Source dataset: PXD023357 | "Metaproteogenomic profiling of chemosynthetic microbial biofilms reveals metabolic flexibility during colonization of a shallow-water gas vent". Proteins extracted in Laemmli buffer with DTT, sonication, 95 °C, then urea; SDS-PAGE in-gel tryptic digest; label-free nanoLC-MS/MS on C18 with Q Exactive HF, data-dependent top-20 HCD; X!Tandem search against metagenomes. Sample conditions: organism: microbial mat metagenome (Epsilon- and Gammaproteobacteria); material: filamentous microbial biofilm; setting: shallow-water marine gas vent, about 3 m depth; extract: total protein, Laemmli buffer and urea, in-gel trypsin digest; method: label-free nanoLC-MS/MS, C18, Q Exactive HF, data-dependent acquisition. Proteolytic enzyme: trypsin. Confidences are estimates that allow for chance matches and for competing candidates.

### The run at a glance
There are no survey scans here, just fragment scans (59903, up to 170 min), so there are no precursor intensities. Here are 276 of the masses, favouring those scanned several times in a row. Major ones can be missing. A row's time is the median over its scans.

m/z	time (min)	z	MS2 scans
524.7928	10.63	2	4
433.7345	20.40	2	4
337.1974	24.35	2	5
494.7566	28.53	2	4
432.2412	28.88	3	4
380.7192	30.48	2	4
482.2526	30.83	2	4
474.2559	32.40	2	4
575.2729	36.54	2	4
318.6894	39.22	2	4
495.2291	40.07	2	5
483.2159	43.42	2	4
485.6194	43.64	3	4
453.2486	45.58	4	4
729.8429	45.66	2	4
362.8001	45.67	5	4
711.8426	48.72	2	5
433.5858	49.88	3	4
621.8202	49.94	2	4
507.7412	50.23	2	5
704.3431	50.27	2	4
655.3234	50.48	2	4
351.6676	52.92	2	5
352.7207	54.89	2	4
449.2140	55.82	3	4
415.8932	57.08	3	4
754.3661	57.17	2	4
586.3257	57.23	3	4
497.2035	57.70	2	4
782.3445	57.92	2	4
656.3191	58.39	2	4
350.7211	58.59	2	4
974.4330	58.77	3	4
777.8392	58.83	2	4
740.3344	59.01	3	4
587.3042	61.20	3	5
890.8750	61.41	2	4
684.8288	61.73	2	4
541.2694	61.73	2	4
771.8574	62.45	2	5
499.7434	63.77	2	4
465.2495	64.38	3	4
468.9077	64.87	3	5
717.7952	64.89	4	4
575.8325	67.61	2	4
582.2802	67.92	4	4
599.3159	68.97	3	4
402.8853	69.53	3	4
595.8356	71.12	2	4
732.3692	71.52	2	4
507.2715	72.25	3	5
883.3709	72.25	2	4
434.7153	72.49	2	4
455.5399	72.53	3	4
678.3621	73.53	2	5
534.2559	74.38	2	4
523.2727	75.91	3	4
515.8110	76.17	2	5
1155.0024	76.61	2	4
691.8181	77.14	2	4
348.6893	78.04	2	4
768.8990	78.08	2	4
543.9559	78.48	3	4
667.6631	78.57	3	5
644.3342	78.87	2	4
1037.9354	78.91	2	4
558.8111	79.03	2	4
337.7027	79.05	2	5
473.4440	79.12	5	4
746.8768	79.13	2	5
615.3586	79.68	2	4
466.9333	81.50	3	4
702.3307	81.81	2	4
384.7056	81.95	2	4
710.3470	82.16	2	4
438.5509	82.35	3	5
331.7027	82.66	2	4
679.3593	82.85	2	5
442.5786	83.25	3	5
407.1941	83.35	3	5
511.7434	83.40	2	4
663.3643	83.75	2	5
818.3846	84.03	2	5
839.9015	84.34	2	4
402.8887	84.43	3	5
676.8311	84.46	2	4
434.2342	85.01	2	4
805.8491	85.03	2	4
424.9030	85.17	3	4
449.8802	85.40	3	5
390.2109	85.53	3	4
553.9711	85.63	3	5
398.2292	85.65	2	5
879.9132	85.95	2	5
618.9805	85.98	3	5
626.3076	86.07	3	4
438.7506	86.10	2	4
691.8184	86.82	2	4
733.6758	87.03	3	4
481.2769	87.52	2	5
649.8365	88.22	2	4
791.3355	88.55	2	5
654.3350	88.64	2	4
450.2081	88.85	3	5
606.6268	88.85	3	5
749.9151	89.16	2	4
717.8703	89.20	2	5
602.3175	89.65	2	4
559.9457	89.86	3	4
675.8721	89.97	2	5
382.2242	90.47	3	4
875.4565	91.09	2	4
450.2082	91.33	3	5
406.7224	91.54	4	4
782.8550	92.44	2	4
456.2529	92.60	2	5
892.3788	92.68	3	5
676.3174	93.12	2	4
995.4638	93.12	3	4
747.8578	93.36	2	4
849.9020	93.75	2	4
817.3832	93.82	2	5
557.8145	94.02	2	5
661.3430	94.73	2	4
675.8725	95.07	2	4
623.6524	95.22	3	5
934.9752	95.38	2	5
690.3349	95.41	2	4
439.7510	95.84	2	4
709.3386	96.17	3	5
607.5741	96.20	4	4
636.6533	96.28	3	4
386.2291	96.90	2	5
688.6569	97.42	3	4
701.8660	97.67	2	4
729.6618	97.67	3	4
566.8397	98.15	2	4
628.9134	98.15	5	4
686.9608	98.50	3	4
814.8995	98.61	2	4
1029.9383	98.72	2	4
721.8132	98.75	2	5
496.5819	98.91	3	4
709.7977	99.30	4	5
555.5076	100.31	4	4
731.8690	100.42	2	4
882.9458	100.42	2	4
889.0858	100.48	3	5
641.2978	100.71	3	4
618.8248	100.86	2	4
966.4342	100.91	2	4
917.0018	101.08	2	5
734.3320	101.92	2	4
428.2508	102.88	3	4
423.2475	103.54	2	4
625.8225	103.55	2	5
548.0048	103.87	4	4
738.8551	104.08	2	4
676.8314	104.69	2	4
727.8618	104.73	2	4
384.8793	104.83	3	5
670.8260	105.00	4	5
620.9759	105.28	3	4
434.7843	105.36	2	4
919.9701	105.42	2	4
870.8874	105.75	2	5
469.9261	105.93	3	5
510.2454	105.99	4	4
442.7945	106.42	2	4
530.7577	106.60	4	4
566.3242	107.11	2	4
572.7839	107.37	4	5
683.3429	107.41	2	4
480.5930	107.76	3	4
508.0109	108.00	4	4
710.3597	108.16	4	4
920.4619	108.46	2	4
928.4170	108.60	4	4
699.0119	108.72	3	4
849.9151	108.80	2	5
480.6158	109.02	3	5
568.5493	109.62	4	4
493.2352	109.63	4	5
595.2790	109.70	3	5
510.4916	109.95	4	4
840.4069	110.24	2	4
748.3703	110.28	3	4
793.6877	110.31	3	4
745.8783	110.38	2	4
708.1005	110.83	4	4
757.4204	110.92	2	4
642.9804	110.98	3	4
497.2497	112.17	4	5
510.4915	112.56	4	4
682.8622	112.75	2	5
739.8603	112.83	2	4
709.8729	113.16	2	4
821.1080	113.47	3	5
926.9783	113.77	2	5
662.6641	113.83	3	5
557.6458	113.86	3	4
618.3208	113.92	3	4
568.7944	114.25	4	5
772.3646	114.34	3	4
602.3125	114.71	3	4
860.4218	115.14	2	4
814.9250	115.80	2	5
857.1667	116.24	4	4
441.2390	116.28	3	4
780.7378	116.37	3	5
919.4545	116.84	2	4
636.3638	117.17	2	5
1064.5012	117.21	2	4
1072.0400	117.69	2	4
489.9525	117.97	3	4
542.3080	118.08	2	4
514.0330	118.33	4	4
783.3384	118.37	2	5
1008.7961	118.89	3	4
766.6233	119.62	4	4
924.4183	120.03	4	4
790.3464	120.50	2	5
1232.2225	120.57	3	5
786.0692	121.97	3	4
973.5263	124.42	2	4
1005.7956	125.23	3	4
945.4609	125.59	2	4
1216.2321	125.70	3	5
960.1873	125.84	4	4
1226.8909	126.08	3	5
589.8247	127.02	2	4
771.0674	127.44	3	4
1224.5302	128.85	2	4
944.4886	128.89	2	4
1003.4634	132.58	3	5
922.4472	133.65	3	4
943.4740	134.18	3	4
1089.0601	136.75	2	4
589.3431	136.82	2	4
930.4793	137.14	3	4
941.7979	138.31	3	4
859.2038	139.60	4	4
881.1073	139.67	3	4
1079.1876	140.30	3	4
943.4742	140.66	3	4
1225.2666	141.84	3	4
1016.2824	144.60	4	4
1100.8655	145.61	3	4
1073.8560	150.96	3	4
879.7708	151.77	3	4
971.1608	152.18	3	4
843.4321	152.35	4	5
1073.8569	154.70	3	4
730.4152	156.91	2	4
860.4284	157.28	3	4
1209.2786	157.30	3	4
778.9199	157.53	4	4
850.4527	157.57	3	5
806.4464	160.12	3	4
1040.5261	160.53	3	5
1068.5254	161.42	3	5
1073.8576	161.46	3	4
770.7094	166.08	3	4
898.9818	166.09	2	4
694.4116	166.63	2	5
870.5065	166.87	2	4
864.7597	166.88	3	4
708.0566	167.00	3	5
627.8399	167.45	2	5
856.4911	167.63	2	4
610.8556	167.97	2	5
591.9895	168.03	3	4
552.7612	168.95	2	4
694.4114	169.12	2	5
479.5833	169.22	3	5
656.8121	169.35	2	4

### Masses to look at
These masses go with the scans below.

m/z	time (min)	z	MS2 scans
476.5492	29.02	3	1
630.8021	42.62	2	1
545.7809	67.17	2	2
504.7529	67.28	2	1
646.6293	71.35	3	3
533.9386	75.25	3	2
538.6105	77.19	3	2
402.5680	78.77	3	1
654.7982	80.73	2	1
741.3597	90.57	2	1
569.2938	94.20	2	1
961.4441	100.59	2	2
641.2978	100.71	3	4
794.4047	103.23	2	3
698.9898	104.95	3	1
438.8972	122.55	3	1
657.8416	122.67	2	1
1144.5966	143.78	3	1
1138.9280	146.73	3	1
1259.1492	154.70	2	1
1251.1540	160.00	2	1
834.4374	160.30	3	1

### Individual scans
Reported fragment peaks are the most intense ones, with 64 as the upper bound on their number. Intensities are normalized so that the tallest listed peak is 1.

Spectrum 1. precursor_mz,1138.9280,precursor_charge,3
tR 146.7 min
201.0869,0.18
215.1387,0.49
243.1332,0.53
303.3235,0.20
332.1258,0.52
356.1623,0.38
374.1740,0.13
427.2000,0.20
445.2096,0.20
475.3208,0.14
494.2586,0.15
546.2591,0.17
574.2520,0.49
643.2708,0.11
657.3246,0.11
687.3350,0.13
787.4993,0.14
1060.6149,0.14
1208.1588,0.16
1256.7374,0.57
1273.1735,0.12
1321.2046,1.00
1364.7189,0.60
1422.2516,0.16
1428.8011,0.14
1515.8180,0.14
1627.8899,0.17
Peak assignments: y(4) 475.32; y(8) 787.50; y(11) +AMA 1060.61; y(13) +PV 1256.74; y(25)(2+) 1208.16; y(27)(2+) +PE 1321.20; y(28)(2+) +S 1364.72; b(2) +EI 243.13; b(3) +M 374.17; b(4) +A 445.21; b(5) +E 574.25; b(6) +L 687.34; b(3)-H2O 356.16; b(4)-H2O 427.20; a(2) 215.14; a(5) 546.26; internal-AE 201.09; internal-MAE 332.13; internal-PEGPI 494.26; internal-PEGPIY 657.32
Putative peptide: EIMAELSPEGPIYQAGTLSGNPVAMAAGLASLKK
Reliability: highly likely

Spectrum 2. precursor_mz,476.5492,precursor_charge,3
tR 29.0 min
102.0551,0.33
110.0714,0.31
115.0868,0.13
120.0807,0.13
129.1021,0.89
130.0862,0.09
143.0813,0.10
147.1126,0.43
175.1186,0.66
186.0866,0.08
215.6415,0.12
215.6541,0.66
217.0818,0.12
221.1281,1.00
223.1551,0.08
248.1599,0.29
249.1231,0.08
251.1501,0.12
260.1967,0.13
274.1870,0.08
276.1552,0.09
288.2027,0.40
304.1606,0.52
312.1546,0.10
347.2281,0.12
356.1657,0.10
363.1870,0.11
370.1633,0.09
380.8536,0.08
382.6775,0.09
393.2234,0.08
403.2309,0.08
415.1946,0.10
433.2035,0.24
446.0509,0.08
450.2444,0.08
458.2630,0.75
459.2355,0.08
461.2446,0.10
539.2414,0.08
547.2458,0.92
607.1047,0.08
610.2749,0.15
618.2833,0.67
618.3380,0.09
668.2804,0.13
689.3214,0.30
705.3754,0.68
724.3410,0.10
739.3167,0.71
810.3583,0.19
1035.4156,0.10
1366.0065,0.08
Peak assignments: y(1) +R 175.12; y(2) +E 304.16; y(3) +E 433.20; y(4) +N 547.25; y(5) +A 618.28; y(6) +A 689.32; y(9) +GC[Carbamidomethyl]E 1035.42; b(2) +AA 143.08; b(4) +LH 393.22; b(5) +G 450.24; b(6) +C[Carbamidomethyl] 610.27; b(7) +E 739.32; b(7)(2+) 370.16; b(8) +A 810.36; y(3)-H2O 415.19; a(2) 115.09; immonium E 102.06; immonium H 110.07
Putative peptide: AALHGC[Carbamidomethyl]EAANEER
Reliability: almost certain

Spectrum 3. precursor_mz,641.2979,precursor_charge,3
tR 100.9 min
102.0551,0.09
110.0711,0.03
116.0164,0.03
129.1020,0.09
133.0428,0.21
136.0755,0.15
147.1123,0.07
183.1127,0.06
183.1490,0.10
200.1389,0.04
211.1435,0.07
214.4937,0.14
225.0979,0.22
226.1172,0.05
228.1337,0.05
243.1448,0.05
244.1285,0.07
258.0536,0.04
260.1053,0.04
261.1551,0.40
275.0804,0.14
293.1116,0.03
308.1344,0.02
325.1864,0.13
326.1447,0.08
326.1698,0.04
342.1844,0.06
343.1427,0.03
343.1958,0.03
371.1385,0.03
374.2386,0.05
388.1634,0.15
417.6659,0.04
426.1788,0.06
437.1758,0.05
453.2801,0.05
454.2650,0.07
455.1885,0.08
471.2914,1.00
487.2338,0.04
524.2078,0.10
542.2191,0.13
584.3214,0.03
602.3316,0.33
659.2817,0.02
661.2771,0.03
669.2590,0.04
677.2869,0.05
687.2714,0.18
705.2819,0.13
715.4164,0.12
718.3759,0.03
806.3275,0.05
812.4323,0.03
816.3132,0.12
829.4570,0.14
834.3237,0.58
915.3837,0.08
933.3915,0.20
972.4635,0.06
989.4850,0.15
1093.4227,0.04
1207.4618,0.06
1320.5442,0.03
Peak assignments: y(1) +K 147.11; y(2) +N 261.16; y(3) +I 374.24; y(4) +P 471.29; y(5) +M 602.33; y(6) +L 715.42; b(2) +SH 225.10; b(3) +T 326.14; b(4) +E 455.19; b(5) +S 542.22; b(6) +Y 705.28; b(10) 1207.46; b(11) +L 1320.54; y(1)-H2O 129.10; y(2)-H2O 243.14; y(2)-NH3 244.13; y(4)-H2O 453.28; y(4)-NH3 454.27; y(7)-H2O 812.43; y(8)-H2O 972.46; b(3)-H2O 308.13; b(4)-H2O 437.18; b(5)-H2O 524.21; b(6)-H2O 687.27; b(7)-NH3 816.31; b(8)-NH3 915.38; a(6) 677.29; internal-PI-CO 183.15; internal-QV-CO 200.14; internal-PI 211.14; internal-QV 228.13; internal-VC[Carbamidomethyl] 260.11; internal-PIN 325.19; internal-LMP 342.18; internal-QVC[Carbamidomethyl] 388.16; immonium E 102.06; immonium H 110.07; immonium C(cam) 133.04; immonium Y 136.08
Putative peptide: SHTESYQVC[Carbamidomethyl]S[Formyl]LMPINK
Reliability: highly likely

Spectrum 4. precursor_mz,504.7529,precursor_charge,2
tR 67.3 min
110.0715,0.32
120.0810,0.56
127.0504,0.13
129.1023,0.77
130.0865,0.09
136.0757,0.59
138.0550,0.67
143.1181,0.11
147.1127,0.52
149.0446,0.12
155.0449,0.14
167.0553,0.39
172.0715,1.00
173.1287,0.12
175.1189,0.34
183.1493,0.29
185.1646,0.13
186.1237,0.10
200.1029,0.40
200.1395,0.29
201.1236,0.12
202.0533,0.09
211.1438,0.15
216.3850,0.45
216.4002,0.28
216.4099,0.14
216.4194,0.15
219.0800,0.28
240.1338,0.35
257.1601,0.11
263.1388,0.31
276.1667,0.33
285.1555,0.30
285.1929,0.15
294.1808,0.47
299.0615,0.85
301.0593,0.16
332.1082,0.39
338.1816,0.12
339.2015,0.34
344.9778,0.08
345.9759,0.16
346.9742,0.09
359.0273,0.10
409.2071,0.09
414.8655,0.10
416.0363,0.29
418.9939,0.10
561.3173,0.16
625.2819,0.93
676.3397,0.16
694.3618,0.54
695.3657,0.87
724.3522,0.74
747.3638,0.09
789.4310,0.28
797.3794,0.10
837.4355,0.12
Peak assignments: y(1) +K 147.11; y(2) +F 294.18; y(3) +D 409.21; y(5) +SE 625.28; y(6) +V 724.35; y(7) +I 837.44; b(2) +GN 172.07; b(3) +I 285.16; y(1)-H2O 129.10; y(1)-NH3 130.09; b(2)-NH3 155.04; a(3) 257.16; internal-SED 332.11; immonium F 120.08
Putative peptide: GNIVSEDFK
Reliability: highly likely

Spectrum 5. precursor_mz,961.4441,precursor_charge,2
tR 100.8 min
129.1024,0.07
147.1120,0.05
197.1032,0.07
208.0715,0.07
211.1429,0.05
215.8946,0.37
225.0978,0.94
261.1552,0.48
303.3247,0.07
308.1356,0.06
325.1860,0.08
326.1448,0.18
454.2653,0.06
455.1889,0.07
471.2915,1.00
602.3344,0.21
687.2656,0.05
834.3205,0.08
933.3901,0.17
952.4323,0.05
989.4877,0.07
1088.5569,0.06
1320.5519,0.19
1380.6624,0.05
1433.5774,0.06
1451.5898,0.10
Same neutral mass as scan 3, at another charge and at about the same time. The peaks in common include scan 3's b(2), b(3), b(4), b(11), y(1), y(2), y(4) and y(5).
Peak assignments: y(1) +K 147.11; y(2) +N 261.16; y(4) +PI 471.29; y(5) +M 602.33; y(11) 1380.66; b(2) +SH 225.10; b(3) +T 326.14; b(4) +E 455.19; b(11) 1320.55; b(12) +M 1451.59; y(1)-H2O 129.10; y(4)-NH3 454.27; b(3)-H2O 308.14; b(6)-H2O 687.27; b(12)-H2O 1433.58; a(2) 197.10; parent-H2O(2+) 952.43; internal-PI 211.14; internal-PIN 325.19
Putative peptide: SHTESYQVC[Carbamidomethyl]S[Formyl]LMPINK
Reliability: more likely than not
Not ruled out: SHTES[Formyl]YQVC[Carbamidomethyl]SLMPINK (less likely)

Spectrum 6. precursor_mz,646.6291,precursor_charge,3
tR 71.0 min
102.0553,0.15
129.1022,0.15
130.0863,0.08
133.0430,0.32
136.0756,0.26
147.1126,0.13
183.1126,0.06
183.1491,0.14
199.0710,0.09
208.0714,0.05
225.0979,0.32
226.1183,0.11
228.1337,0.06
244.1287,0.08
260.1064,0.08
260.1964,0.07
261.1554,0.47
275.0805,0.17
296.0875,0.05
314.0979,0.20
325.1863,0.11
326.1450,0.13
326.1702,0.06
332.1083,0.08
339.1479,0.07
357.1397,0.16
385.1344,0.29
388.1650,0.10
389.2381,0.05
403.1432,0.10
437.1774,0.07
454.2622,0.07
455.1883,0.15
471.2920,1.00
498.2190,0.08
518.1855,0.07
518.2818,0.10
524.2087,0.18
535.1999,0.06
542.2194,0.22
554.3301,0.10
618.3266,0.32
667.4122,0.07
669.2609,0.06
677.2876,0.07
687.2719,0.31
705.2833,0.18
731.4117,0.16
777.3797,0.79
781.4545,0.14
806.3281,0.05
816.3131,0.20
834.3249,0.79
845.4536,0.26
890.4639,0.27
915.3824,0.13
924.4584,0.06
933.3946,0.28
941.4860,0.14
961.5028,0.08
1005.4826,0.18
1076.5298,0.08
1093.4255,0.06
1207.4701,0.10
Compared with scan 3, the neutral mass is about 15.99 Da heavier. The peaks in common include that scan's b(3), b(4), b(5), b(6), b(10), y(1), y(2) and y(4). Moved by the same mass: that scan's y(5) to 618.33, y(6) to 731.41.
Peak assignments: y(1) +K 147.11; y(2) +N 261.16; y(4) +PI 471.29; y(5) +M[Oxidation] 618.33; y(6) +L 731.41; b(2) +SH 225.10; b(3) +T 326.15; b(4) +E 455.19; b(5) +S 542.22; b(6) +Y 705.28; b(10) 1207.47; y(1)-H2O 129.10; y(1)-NH3 130.09; y(2)-NH3 244.13; y(4)-NH3 454.26; y(5)-CH4SO 554.33; y(6)-CH4SO 667.41; b(4)-H2O 437.18; b(5)-H2O 524.21; b(6)-H2O 687.27; b(7)-NH3 816.31; b(8)-NH3 915.38; a(6) 677.29; internal-QV 228.13; internal-VC[Carbamidomethyl] 260.11; internal-PIN 325.19; internal-QVC[Carbamidomethyl] 388.17; immonium E 102.06; immonium C(cam) 133.04; immonium Y 136.08
Putative peptide: SHTESYQVC[Carbamidomethyl]S[Formyl]LM[Oxidation]PINK
Reliability: highly likely

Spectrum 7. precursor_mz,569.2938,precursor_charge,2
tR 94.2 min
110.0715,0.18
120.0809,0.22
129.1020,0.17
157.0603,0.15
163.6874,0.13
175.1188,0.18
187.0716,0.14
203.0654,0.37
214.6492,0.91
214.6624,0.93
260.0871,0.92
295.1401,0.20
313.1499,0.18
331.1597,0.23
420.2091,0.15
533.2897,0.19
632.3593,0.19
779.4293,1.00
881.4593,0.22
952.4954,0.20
Peak assignments: y(4) 420.21; y(5) +L 533.29; y(6) +V 632.36; y(7) +F 779.43; b(2) +SD 203.07; b(3) +G 260.09; y(1)-H2O 129.10; internal-DA 187.07; immonium F 120.08
Putative peptide: SDGVFVLDASK
Reliability: almost certain

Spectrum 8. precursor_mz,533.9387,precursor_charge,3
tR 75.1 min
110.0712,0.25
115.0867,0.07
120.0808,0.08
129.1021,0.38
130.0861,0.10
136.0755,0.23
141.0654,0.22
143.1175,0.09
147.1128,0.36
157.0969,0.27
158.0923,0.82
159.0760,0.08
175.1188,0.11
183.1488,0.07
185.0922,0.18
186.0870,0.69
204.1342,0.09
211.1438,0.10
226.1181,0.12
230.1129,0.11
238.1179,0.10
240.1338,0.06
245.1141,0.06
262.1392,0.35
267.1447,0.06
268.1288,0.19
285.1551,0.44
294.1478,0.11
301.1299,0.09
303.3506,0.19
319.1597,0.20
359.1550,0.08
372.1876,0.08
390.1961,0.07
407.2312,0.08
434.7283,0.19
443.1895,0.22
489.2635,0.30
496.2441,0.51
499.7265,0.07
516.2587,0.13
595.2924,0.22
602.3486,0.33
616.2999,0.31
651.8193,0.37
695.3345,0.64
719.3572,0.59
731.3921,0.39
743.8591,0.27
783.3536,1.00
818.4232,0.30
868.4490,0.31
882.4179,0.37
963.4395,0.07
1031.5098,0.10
Peak assignments: y(1) +K 147.11; y(2) +D 262.14; y(3) +Q 390.20; y(4) +V 489.26; y(5) +I 602.35; y(6) +E 731.39; y(7) +H 868.45; y(7)(2+) 434.73; y(8) +Y 1031.51; y(8)(2+) 516.26; y(10)(2+) +AE 616.30; y(11)(2+) +A 651.82; y(12)(2+) +S 695.33; y(13)(2+) +P 743.86; y(13)(3+) 496.24; b(2) +LP 211.14; b(9)(2+) 499.73; y(1)-H2O 129.10; y(1)-NH3 130.09; y(2)-NH3 245.11; y(3)-H2O 372.19; a(2) 183.15; internal-SAA 230.11; internal-SAAE 359.16; immonium H 110.07; immonium Y 136.08
Putative peptide: LPSAAEYHEIVQDK
Reliability: almost certain

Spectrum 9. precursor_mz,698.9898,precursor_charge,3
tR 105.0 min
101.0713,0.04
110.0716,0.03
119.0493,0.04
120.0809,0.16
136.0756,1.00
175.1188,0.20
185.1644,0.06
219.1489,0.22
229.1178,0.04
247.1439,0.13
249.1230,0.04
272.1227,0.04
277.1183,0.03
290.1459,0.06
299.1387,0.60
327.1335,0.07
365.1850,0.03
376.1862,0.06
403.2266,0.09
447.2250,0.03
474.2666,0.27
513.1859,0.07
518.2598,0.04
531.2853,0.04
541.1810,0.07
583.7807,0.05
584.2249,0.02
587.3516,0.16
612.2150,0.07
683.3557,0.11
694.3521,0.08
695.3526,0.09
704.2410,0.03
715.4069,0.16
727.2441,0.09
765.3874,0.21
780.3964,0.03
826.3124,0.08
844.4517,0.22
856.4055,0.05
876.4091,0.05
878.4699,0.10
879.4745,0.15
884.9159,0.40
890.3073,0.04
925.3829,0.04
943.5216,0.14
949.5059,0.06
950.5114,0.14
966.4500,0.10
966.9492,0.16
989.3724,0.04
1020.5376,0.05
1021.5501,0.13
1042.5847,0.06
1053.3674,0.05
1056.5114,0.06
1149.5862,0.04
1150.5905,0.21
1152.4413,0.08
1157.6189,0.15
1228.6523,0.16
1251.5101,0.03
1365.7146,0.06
Peak assignments: y(1) +R 175.12; y(2) +D 290.15; y(3) +I 403.23; y(4) +A 474.27; y(5) +L 587.35; y(6) +Q 715.41; y(7) +E 844.45; y(11) 1228.65; y(12) +H 1365.71; y(12)(2+) 683.36; y(15)(2+) +GC[Carbamidomethyl]E 856.41; y(16)(2+) +G 884.92; y(17)(2+) +Y 966.45; b(2) +YY 327.13; b(11) 1251.51; y(16)-NH3(2+) 876.41; a(2) 299.14; internal-ID 229.12; immonium Q 101.07; immonium H 110.07; immonium Y 136.08; y(17)(2+) M+1 966.95
Putative peptide: YYGGC[Carbamidomethyl]EHVDVAEQLAIDR
Reliability: more likely than not
Not ruled out: YYGGC[Carbamidomethyl]EHVDAVEQLAIDR (less likely)

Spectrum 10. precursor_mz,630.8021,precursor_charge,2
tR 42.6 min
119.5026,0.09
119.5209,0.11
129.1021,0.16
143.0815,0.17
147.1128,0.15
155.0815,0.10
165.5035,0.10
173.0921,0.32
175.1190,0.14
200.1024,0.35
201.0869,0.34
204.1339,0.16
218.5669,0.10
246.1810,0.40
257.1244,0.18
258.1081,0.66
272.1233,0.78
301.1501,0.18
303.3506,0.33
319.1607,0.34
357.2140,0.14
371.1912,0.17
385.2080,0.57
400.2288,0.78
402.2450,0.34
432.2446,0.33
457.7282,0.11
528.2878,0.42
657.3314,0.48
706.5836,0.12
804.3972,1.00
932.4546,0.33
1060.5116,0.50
Peak assignments: y(1) +R 175.12; y(3) +PQ 400.23; y(4) +Q 528.29; y(5) +E 657.33; y(6) +F 804.40; y(7) +Q 932.45; y(9) +GA 1060.51; b(2) +AE 201.09; b(3) +G 258.11; y(7)-H2O(2+) 457.73; a(2) 173.09; internal-AQ 200.10; internal-GAQ 257.12
Putative peptide: AEGAQFEQPQR
Reliability: almost certain

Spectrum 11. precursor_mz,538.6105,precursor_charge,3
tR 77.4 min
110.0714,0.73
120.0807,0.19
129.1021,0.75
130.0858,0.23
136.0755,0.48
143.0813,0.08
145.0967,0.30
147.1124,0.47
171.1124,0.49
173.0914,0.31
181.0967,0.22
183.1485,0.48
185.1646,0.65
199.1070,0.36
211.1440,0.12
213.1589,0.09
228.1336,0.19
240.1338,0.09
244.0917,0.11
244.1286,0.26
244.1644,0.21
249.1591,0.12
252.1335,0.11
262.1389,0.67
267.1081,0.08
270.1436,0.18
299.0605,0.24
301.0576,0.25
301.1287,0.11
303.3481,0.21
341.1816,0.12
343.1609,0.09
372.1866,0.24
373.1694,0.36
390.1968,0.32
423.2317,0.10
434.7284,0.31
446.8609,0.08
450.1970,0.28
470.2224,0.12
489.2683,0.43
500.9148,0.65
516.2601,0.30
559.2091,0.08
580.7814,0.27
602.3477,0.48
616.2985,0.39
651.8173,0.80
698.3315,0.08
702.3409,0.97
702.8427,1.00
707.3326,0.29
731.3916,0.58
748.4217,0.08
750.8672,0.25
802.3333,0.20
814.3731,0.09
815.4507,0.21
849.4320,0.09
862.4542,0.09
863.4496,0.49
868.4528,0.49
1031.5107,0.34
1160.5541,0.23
Peak assignments: no ion series assigned
Putative peptide: no peptide assigned

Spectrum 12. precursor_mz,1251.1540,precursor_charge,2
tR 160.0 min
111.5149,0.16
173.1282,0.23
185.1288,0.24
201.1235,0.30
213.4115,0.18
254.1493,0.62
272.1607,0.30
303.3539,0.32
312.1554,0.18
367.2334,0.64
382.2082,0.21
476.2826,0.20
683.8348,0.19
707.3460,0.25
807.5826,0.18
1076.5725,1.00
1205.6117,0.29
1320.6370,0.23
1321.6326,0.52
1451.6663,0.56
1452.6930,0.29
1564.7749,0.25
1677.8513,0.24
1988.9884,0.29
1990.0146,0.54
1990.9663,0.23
Peak assignments: y(4) 476.28; y(10) 1076.57; y(11) +E 1205.61; y(12) +D 1320.64; y(13) +M 1451.67; y(14) +L 1564.77; y(15) +L 1677.85; b(2) +AL 185.13; b(3) +S 272.16; b(3)-H2O 254.15; b(4)-H2O 367.23; internal-LS-CO 173.13; internal-LS 201.12
Putative peptide: ALSINPEVLLMDEPFGALDSLTR
Reliability: highly likely

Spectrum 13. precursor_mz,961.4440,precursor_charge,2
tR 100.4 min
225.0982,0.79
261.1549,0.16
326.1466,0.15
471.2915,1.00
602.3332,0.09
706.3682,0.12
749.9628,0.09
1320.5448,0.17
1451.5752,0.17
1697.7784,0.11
Peak assignments: y(2) +NK 261.15; y(4) +PI 471.29; y(5) +M 602.33; y(14) 1697.78; b(2) +SH 225.10; b(3) +T 326.15; b(11) 1320.54; b(12) +M 1451.58
Putative peptide: SHTESYQVC[Carbamidomethyl]S[Formyl]LMPINK
Reliability: less likely
Not ruled out: SHTES[Formyl]YQVC[Carbamidomethyl]SLMPINK (less likely)

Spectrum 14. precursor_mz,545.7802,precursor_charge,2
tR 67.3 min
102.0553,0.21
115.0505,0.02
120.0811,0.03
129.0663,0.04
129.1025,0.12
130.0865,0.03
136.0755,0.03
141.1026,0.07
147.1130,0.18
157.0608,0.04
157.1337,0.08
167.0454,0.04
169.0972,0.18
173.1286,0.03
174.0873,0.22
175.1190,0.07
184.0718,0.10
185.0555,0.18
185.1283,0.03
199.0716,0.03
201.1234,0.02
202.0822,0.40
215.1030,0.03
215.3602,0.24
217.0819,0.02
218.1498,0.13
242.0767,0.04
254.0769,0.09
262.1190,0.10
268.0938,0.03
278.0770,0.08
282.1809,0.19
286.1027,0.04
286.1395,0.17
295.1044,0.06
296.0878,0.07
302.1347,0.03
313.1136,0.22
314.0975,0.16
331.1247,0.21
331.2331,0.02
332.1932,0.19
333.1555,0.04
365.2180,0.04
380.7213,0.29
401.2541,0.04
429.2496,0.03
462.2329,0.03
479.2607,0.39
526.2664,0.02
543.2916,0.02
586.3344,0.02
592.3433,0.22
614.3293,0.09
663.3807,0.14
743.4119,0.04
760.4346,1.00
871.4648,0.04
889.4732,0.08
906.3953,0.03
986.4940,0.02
Peak assignments: y(1) +K 147.11; y(2) +A 218.15; y(3) +N 332.19; y(4) +F 479.26; y(5) +I 592.34; y(6) +A 663.38; y(7) +P 760.43; y(7)(2+) 380.72; y(8) +E 889.47; b(2) +NS 202.08; b(3) +E 331.12; y(1)-H2O 129.10; y(1)-NH3 130.09; y(2)-NH3 201.12; y(4)-NH3 462.23; y(7)-NH3 743.41; y(8)-H2O 871.46; b(2)-H2O 184.07; b(2)-NH3 185.06; b(3)-H2O 313.11; b(3)-NH3 314.10; a(2) 174.09; internal-PA-CO 141.10; internal-AI-CO 157.13; internal-PA 169.10; internal-AI 185.13; internal-SE-H2O 199.07; internal-SE 217.08; internal-FN 262.12; internal-PAI 282.18; internal-FNA 333.16; internal-PAIF 429.25; internal-PAIFN 543.29; internal-PAIFNA 614.33; immonium E 102.06; immonium F 120.08
Putative peptide: NSEPAIFNAK
Reliability: almost certain

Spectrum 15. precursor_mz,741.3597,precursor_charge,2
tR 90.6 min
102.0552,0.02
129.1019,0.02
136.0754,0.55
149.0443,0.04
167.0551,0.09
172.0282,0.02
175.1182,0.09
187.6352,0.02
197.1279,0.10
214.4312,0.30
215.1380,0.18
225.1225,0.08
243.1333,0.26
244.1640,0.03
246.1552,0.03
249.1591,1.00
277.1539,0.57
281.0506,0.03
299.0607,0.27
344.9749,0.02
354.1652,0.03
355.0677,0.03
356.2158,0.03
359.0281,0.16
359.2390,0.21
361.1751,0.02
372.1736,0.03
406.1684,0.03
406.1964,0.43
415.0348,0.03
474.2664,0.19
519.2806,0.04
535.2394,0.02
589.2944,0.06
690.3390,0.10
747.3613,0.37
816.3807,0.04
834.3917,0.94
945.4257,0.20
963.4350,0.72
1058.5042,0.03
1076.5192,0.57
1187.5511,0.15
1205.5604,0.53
Peak assignments: y(1) +R 175.12; y(2) +A 246.16; y(3) +I 359.24; y(4) +N[Deamidated] 474.27; y(5) +D 589.29; y(6) +T 690.34; y(7) +G 747.36; y(8) +S 834.39; y(9) +E 963.44; y(10) +L 1076.52; y(11) +E 1205.56; b(2) +YL 277.15; b(3) +E 406.20; b(4) +L 519.28; y(8)-H2O 816.38; y(9)-H2O 945.43; y(10)-H2O 1058.50; y(11)-H2O 1187.55; a(2) 249.16; internal-LE-CO 215.14; internal-LE-H2O 225.12; internal-LE 243.13; internal-ELE-H2O 354.17; internal-LEL 356.22; internal-ELE 372.17; immonium E 102.06; immonium Y 136.08
Putative peptide: YLELESGTDN[Deamidated]IAR
Reliability: almost certain

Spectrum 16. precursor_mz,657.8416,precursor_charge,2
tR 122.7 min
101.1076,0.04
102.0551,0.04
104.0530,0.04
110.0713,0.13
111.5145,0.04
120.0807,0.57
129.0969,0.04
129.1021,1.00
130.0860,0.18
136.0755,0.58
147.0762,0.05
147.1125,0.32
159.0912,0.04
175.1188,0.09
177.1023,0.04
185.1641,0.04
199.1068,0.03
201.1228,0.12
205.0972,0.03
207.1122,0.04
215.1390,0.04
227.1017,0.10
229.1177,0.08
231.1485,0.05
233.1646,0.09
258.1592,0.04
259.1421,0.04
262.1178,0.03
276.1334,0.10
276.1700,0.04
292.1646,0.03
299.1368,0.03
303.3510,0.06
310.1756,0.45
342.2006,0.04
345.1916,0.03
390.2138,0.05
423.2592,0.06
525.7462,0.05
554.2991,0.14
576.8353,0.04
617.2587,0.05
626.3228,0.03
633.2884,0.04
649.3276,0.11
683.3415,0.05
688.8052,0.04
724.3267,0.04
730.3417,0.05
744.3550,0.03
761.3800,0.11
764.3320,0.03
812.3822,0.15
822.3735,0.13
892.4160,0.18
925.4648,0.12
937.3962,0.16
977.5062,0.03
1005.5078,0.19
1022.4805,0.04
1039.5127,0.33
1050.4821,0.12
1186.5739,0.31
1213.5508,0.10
Peak assignments: y(1) +K 147.11; y(2) +Y 310.18; y(3) +L 423.26; y(4) +M 554.30; y(5) +E 683.34; y(6) +E 812.38; y(7) +L 925.46; y(8) +N 1039.51; y(9) +F 1186.57; b(2) +KF 276.17; b(3) +N 390.21; b(6) +LEE 761.38; b(7) +M 892.42; b(8) +L 1005.51; y(1)-H2O 129.10; y(1)-NH3 130.09; y(2)-H2O 292.16; y(8)-NH3 1022.48; b(2)-H2O 258.16; b(2)-NH3 259.14; b(6)-NH3 744.36; a(1) 101.11; a(8) 977.51; parent-NH3(2+) 649.33; internal-FN 262.12; immonium E 102.06; immonium M 104.05; immonium F 120.08; immonium Y 136.08
Putative peptide: KFNLEEMLYK
Reliability: almost certain
Probably co-isolated: SSFGFAYYLDTC[Carbamidomethyl]KEER, 3+, precursor 658.30. Ions: y(1) 175.12; y(6) 822.37; y(7) 937.40; y(8) 1050.48; y(9) 1213.55

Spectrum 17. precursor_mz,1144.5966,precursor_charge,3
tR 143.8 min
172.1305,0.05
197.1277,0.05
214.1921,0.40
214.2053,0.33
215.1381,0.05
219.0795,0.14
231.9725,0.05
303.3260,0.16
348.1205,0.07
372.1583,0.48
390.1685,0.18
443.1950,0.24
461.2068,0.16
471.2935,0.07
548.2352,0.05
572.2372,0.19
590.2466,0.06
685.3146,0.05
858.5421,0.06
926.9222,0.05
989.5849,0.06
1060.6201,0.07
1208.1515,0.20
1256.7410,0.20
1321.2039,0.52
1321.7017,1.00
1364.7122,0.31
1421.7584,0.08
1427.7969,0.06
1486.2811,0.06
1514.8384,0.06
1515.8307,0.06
Peak assignments: y(9) 858.54; y(10) +M 989.58; y(11) +A 1060.62; y(13) +PV 1256.74; y(15) +GN 1427.80; y(16) +S 1514.84; y(25)(2+) 1208.15; y(27)(2+) +PE 1321.20; y(28)(2+) +S 1364.71; b(3) +EIM[Oxidation] 390.17; b(4) +A 461.21; b(5) +E 590.25; b(3)-H2O 372.16; b(4)-H2O 443.20; b(5)-H2O 572.24; b(6)-H2O 685.31; a(2) 215.14; internal-PV 197.13; internal-M[Oxidation]A 219.08; internal-M[Oxidation]AE 348.12; y(27)(2+) M+1 1321.70; y(16) M+1 1515.83
Putative peptide: EIM[Oxidation]AELSPEGPIYQAGTLSGNPVAMAAGLASLKK picked at isotope +1
Reliability: highly likely

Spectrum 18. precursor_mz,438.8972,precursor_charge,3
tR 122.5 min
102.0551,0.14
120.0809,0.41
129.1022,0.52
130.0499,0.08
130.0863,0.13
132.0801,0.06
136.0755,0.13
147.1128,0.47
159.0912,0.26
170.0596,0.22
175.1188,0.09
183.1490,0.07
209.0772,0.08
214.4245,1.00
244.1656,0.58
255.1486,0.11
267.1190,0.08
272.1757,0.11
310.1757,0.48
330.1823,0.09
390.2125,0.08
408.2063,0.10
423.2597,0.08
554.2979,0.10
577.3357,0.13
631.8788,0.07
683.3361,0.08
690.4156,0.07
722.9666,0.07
Same neutral mass as scan 16, at another charge and at about the same time. Recurring here: that scan's b(3), y(1), y(2), y(3), y(4) and y(5).
Peak assignments: y(1) +K 147.11; y(2) +Y 310.18; y(3) +L 423.26; y(4) +M 554.30; y(5) +E 683.34; b(3) +KFN 390.21; y(1)-H2O 129.10; y(1)-NH3 130.09; immonium E 102.06; immonium F 120.08; immonium Y 136.08
Putative peptide: KFNLEEMLYK
Reliability: almost certain

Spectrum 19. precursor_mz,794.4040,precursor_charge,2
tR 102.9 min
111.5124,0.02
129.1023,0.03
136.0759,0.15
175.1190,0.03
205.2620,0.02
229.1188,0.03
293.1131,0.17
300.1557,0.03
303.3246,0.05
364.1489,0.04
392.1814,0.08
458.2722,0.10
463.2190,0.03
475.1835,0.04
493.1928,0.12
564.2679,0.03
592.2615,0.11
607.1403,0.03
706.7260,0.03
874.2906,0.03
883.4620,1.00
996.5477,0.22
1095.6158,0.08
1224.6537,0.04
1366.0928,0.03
Peak assignments: y(1) +R 175.12; y(4) +SPV 458.27; y(9) 883.46; y(10) +I 996.55; y(11) +V 1095.62; y(12) +E 1224.65; b(3) +EAY 364.15; b(4) +E 493.19; b(5) +V 592.26; b(4)-H2O 475.18; a(5) 564.27; internal-EV 229.12; internal-YE 293.11; internal-YEV 392.18; internal-AYEV 463.22; immonium Y 136.08
Putative peptide: EAYEVIPGGVDSPVR
Reliability: highly likely

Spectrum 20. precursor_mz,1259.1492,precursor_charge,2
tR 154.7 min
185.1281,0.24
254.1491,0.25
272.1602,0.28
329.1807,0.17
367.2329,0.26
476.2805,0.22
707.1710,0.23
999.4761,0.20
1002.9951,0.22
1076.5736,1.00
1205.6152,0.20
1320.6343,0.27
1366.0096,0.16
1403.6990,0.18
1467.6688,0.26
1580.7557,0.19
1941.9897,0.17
Relative to scan 12, this peptide measures about 15.99 Da heavier. The peaks in common include scan 12's b(2), b(3), y(4), y(10), y(11) and y(12). Shifted by that mass: scan 12's y(13) to 1467.67, y(14) to 1580.76.
Peak assignments: y(4) 476.28; y(10) 1076.57; y(11) +E 1205.62; y(12) +D 1320.63; y(13) +M[Oxidation] 1467.67; y(14) +L 1580.76; b(2) +AL 185.13; b(3) +S 272.16; b(3)-H2O 254.15; b(4)-H2O 367.23
Putative peptide: ALSINPEVLLM[Oxidation]DEPFGALDSLTR
Reliability: highly likely

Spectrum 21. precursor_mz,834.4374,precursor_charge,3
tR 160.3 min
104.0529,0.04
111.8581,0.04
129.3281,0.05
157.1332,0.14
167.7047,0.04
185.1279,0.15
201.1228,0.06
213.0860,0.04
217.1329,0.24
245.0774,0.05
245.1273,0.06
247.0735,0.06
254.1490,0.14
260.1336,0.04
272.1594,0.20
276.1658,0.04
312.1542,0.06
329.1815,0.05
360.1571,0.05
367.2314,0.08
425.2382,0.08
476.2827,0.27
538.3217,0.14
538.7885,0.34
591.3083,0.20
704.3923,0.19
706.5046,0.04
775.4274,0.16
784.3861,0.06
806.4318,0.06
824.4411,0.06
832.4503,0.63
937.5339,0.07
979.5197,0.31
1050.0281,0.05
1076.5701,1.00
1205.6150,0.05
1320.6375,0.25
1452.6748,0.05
The same neutral mass as scan 12, in a different charge state and at about the same time. The peaks in common include scan 12's b(2), b(3), y(4), y(10), y(11) and y(12).
Peak assignments: y(2) +TR 276.17; y(4) +SL 476.28; y(5) +D 591.31; y(6) +L 704.39; y(7) +A 775.43; y(8) +G 832.45; y(9) +F 979.52; y(10) +P 1076.57; y(10)(2+) 538.79; y(11) +E 1205.62; y(12) +D 1320.64; b(2) +AL 185.13; b(3) +S 272.16; b(8) 824.44; b(9) +L 937.53; y(19)-H2O(2+) 1050.03; b(3)-H2O 254.15; b(4)-H2O 367.23; b(8)-H2O 806.43; a(2) 157.13; internal-LS 201.12; internal-PF-CO 217.13; internal-DE 245.08; internal-PF 245.13; internal-MD 247.07; internal-LMD 360.16; immonium M 104.05
Putative peptide: ALSINPEVLLMDEPFGALDSLTR
Reliability: almost certain

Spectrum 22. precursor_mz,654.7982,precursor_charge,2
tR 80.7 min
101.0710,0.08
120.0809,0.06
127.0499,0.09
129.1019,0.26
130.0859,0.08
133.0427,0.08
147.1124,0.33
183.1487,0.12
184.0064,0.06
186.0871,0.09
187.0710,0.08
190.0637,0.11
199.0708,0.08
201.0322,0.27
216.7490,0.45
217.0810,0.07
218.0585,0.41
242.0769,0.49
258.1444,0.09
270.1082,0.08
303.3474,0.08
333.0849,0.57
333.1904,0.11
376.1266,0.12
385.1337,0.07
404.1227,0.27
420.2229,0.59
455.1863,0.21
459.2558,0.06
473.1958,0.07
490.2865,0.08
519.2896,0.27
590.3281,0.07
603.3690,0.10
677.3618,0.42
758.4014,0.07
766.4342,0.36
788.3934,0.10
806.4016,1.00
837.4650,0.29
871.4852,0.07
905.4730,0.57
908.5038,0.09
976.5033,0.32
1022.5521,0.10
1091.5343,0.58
Peak assignments: y(1) +K 147.11; y(2) +W 333.19; y(3) +S 420.22; y(4) +V 519.29; y(5) +A 590.33; y(6) +S 677.36; y(7) +E 806.40; y(8) +V 905.47; y(9) +A 976.50; y(10) +D 1091.53; b(2) +GC[Carbamidomethyl] 218.06; b(3) +D 333.08; b(4) +A 404.12; y(1)-H2O 129.10; y(1)-NH3 130.09; y(7)-H2O 788.39; a(2) 190.06; a(4) 376.13; internal-DA 187.07; internal-ES-H2O 199.07; internal-ES 217.08; internal-SAV 258.14; immonium C(cam) 133.04
Putative peptide: GC[Carbamidomethyl]DAVESAVSWK
Reliability: almost certain

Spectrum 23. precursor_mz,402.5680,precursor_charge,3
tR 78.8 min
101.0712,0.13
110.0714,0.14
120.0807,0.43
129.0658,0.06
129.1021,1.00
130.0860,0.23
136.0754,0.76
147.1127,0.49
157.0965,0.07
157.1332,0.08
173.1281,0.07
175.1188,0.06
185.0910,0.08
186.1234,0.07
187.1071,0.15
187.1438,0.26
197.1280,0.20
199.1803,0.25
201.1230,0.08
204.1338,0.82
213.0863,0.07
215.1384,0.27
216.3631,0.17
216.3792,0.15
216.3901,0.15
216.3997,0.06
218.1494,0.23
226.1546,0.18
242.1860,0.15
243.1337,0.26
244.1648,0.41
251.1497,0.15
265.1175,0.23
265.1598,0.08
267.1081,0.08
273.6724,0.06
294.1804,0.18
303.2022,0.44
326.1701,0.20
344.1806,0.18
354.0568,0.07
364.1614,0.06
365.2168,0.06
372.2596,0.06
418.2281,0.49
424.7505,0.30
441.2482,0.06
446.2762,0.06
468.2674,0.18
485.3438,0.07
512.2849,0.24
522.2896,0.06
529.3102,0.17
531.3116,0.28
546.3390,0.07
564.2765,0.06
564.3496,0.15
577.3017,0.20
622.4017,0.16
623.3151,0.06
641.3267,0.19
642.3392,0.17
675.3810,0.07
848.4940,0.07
Peak assignments: y(1) +K 147.11; y(2) +G 204.13; y(3) +V 303.20; y(4) +D 418.23; y(5) +I 531.31; b(2) +KL 242.19; b(4) +FG 446.28; b(6) +TQ 675.38; y(1)-H2O 129.10; y(1)-NH3 130.09; y(2)-NH3 187.11; y(6)-NH3 642.34; b(3)-H2O(2+) 186.12; b(5)-H2O 529.31; b(5)-H2O(2+) 265.16; immonium Q 101.07; immonium F 120.08
Putative peptide: KLFGTQIDVGK
Reliability: almost certain

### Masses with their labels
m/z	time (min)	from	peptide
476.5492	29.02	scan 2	AALHGC[Carbamidomethyl]EAANEER
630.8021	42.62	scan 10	AEGAQFEQPQR
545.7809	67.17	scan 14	NSEPAIFNAK
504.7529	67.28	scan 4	GNIVSEDFK
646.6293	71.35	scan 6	SHTESYQVC[Carbamidomethyl]S[Formyl]LM[Oxidation]PINK
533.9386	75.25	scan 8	LPSAAEYHEIVQDK
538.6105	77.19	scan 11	unknown
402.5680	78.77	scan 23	KLFGTQIDVGK
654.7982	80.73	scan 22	GC[Carbamidomethyl]DAVESAVSWK
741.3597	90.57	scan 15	YLELESGTDN[Deamidated]IAR
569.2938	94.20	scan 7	SDGVFVLDASK
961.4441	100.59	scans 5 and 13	SHTESYQVC[Carbamidomethyl]S[Formyl]LMPINK (site uncertain)
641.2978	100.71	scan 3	SHTESYQVC[Carbamidomethyl]S[Formyl]LMPINK
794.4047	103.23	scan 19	EAYEVIPGGVDSPVR
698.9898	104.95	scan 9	YYGGC[Carbamidomethyl]EHVDVAEQLAIDR (uncertain)
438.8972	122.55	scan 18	KFNLEEMLYK
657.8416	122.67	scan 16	KFNLEEMLYK
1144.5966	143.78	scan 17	EIM[Oxidation]AELSPEGPIYQAGTLSGNPVAMAAGLASLKK picked at isotope +1
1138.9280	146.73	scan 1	EIMAELSPEGPIYQAGTLSGNPVAMAAGLASLKK
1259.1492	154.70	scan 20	ALSINPEVLLM[Oxidation]DEPFGALDSLTR
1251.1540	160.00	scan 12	ALSINPEVLLMDEPFGALDSLTR
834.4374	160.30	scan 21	ALSINPEVLLMDEPFGALDSLTR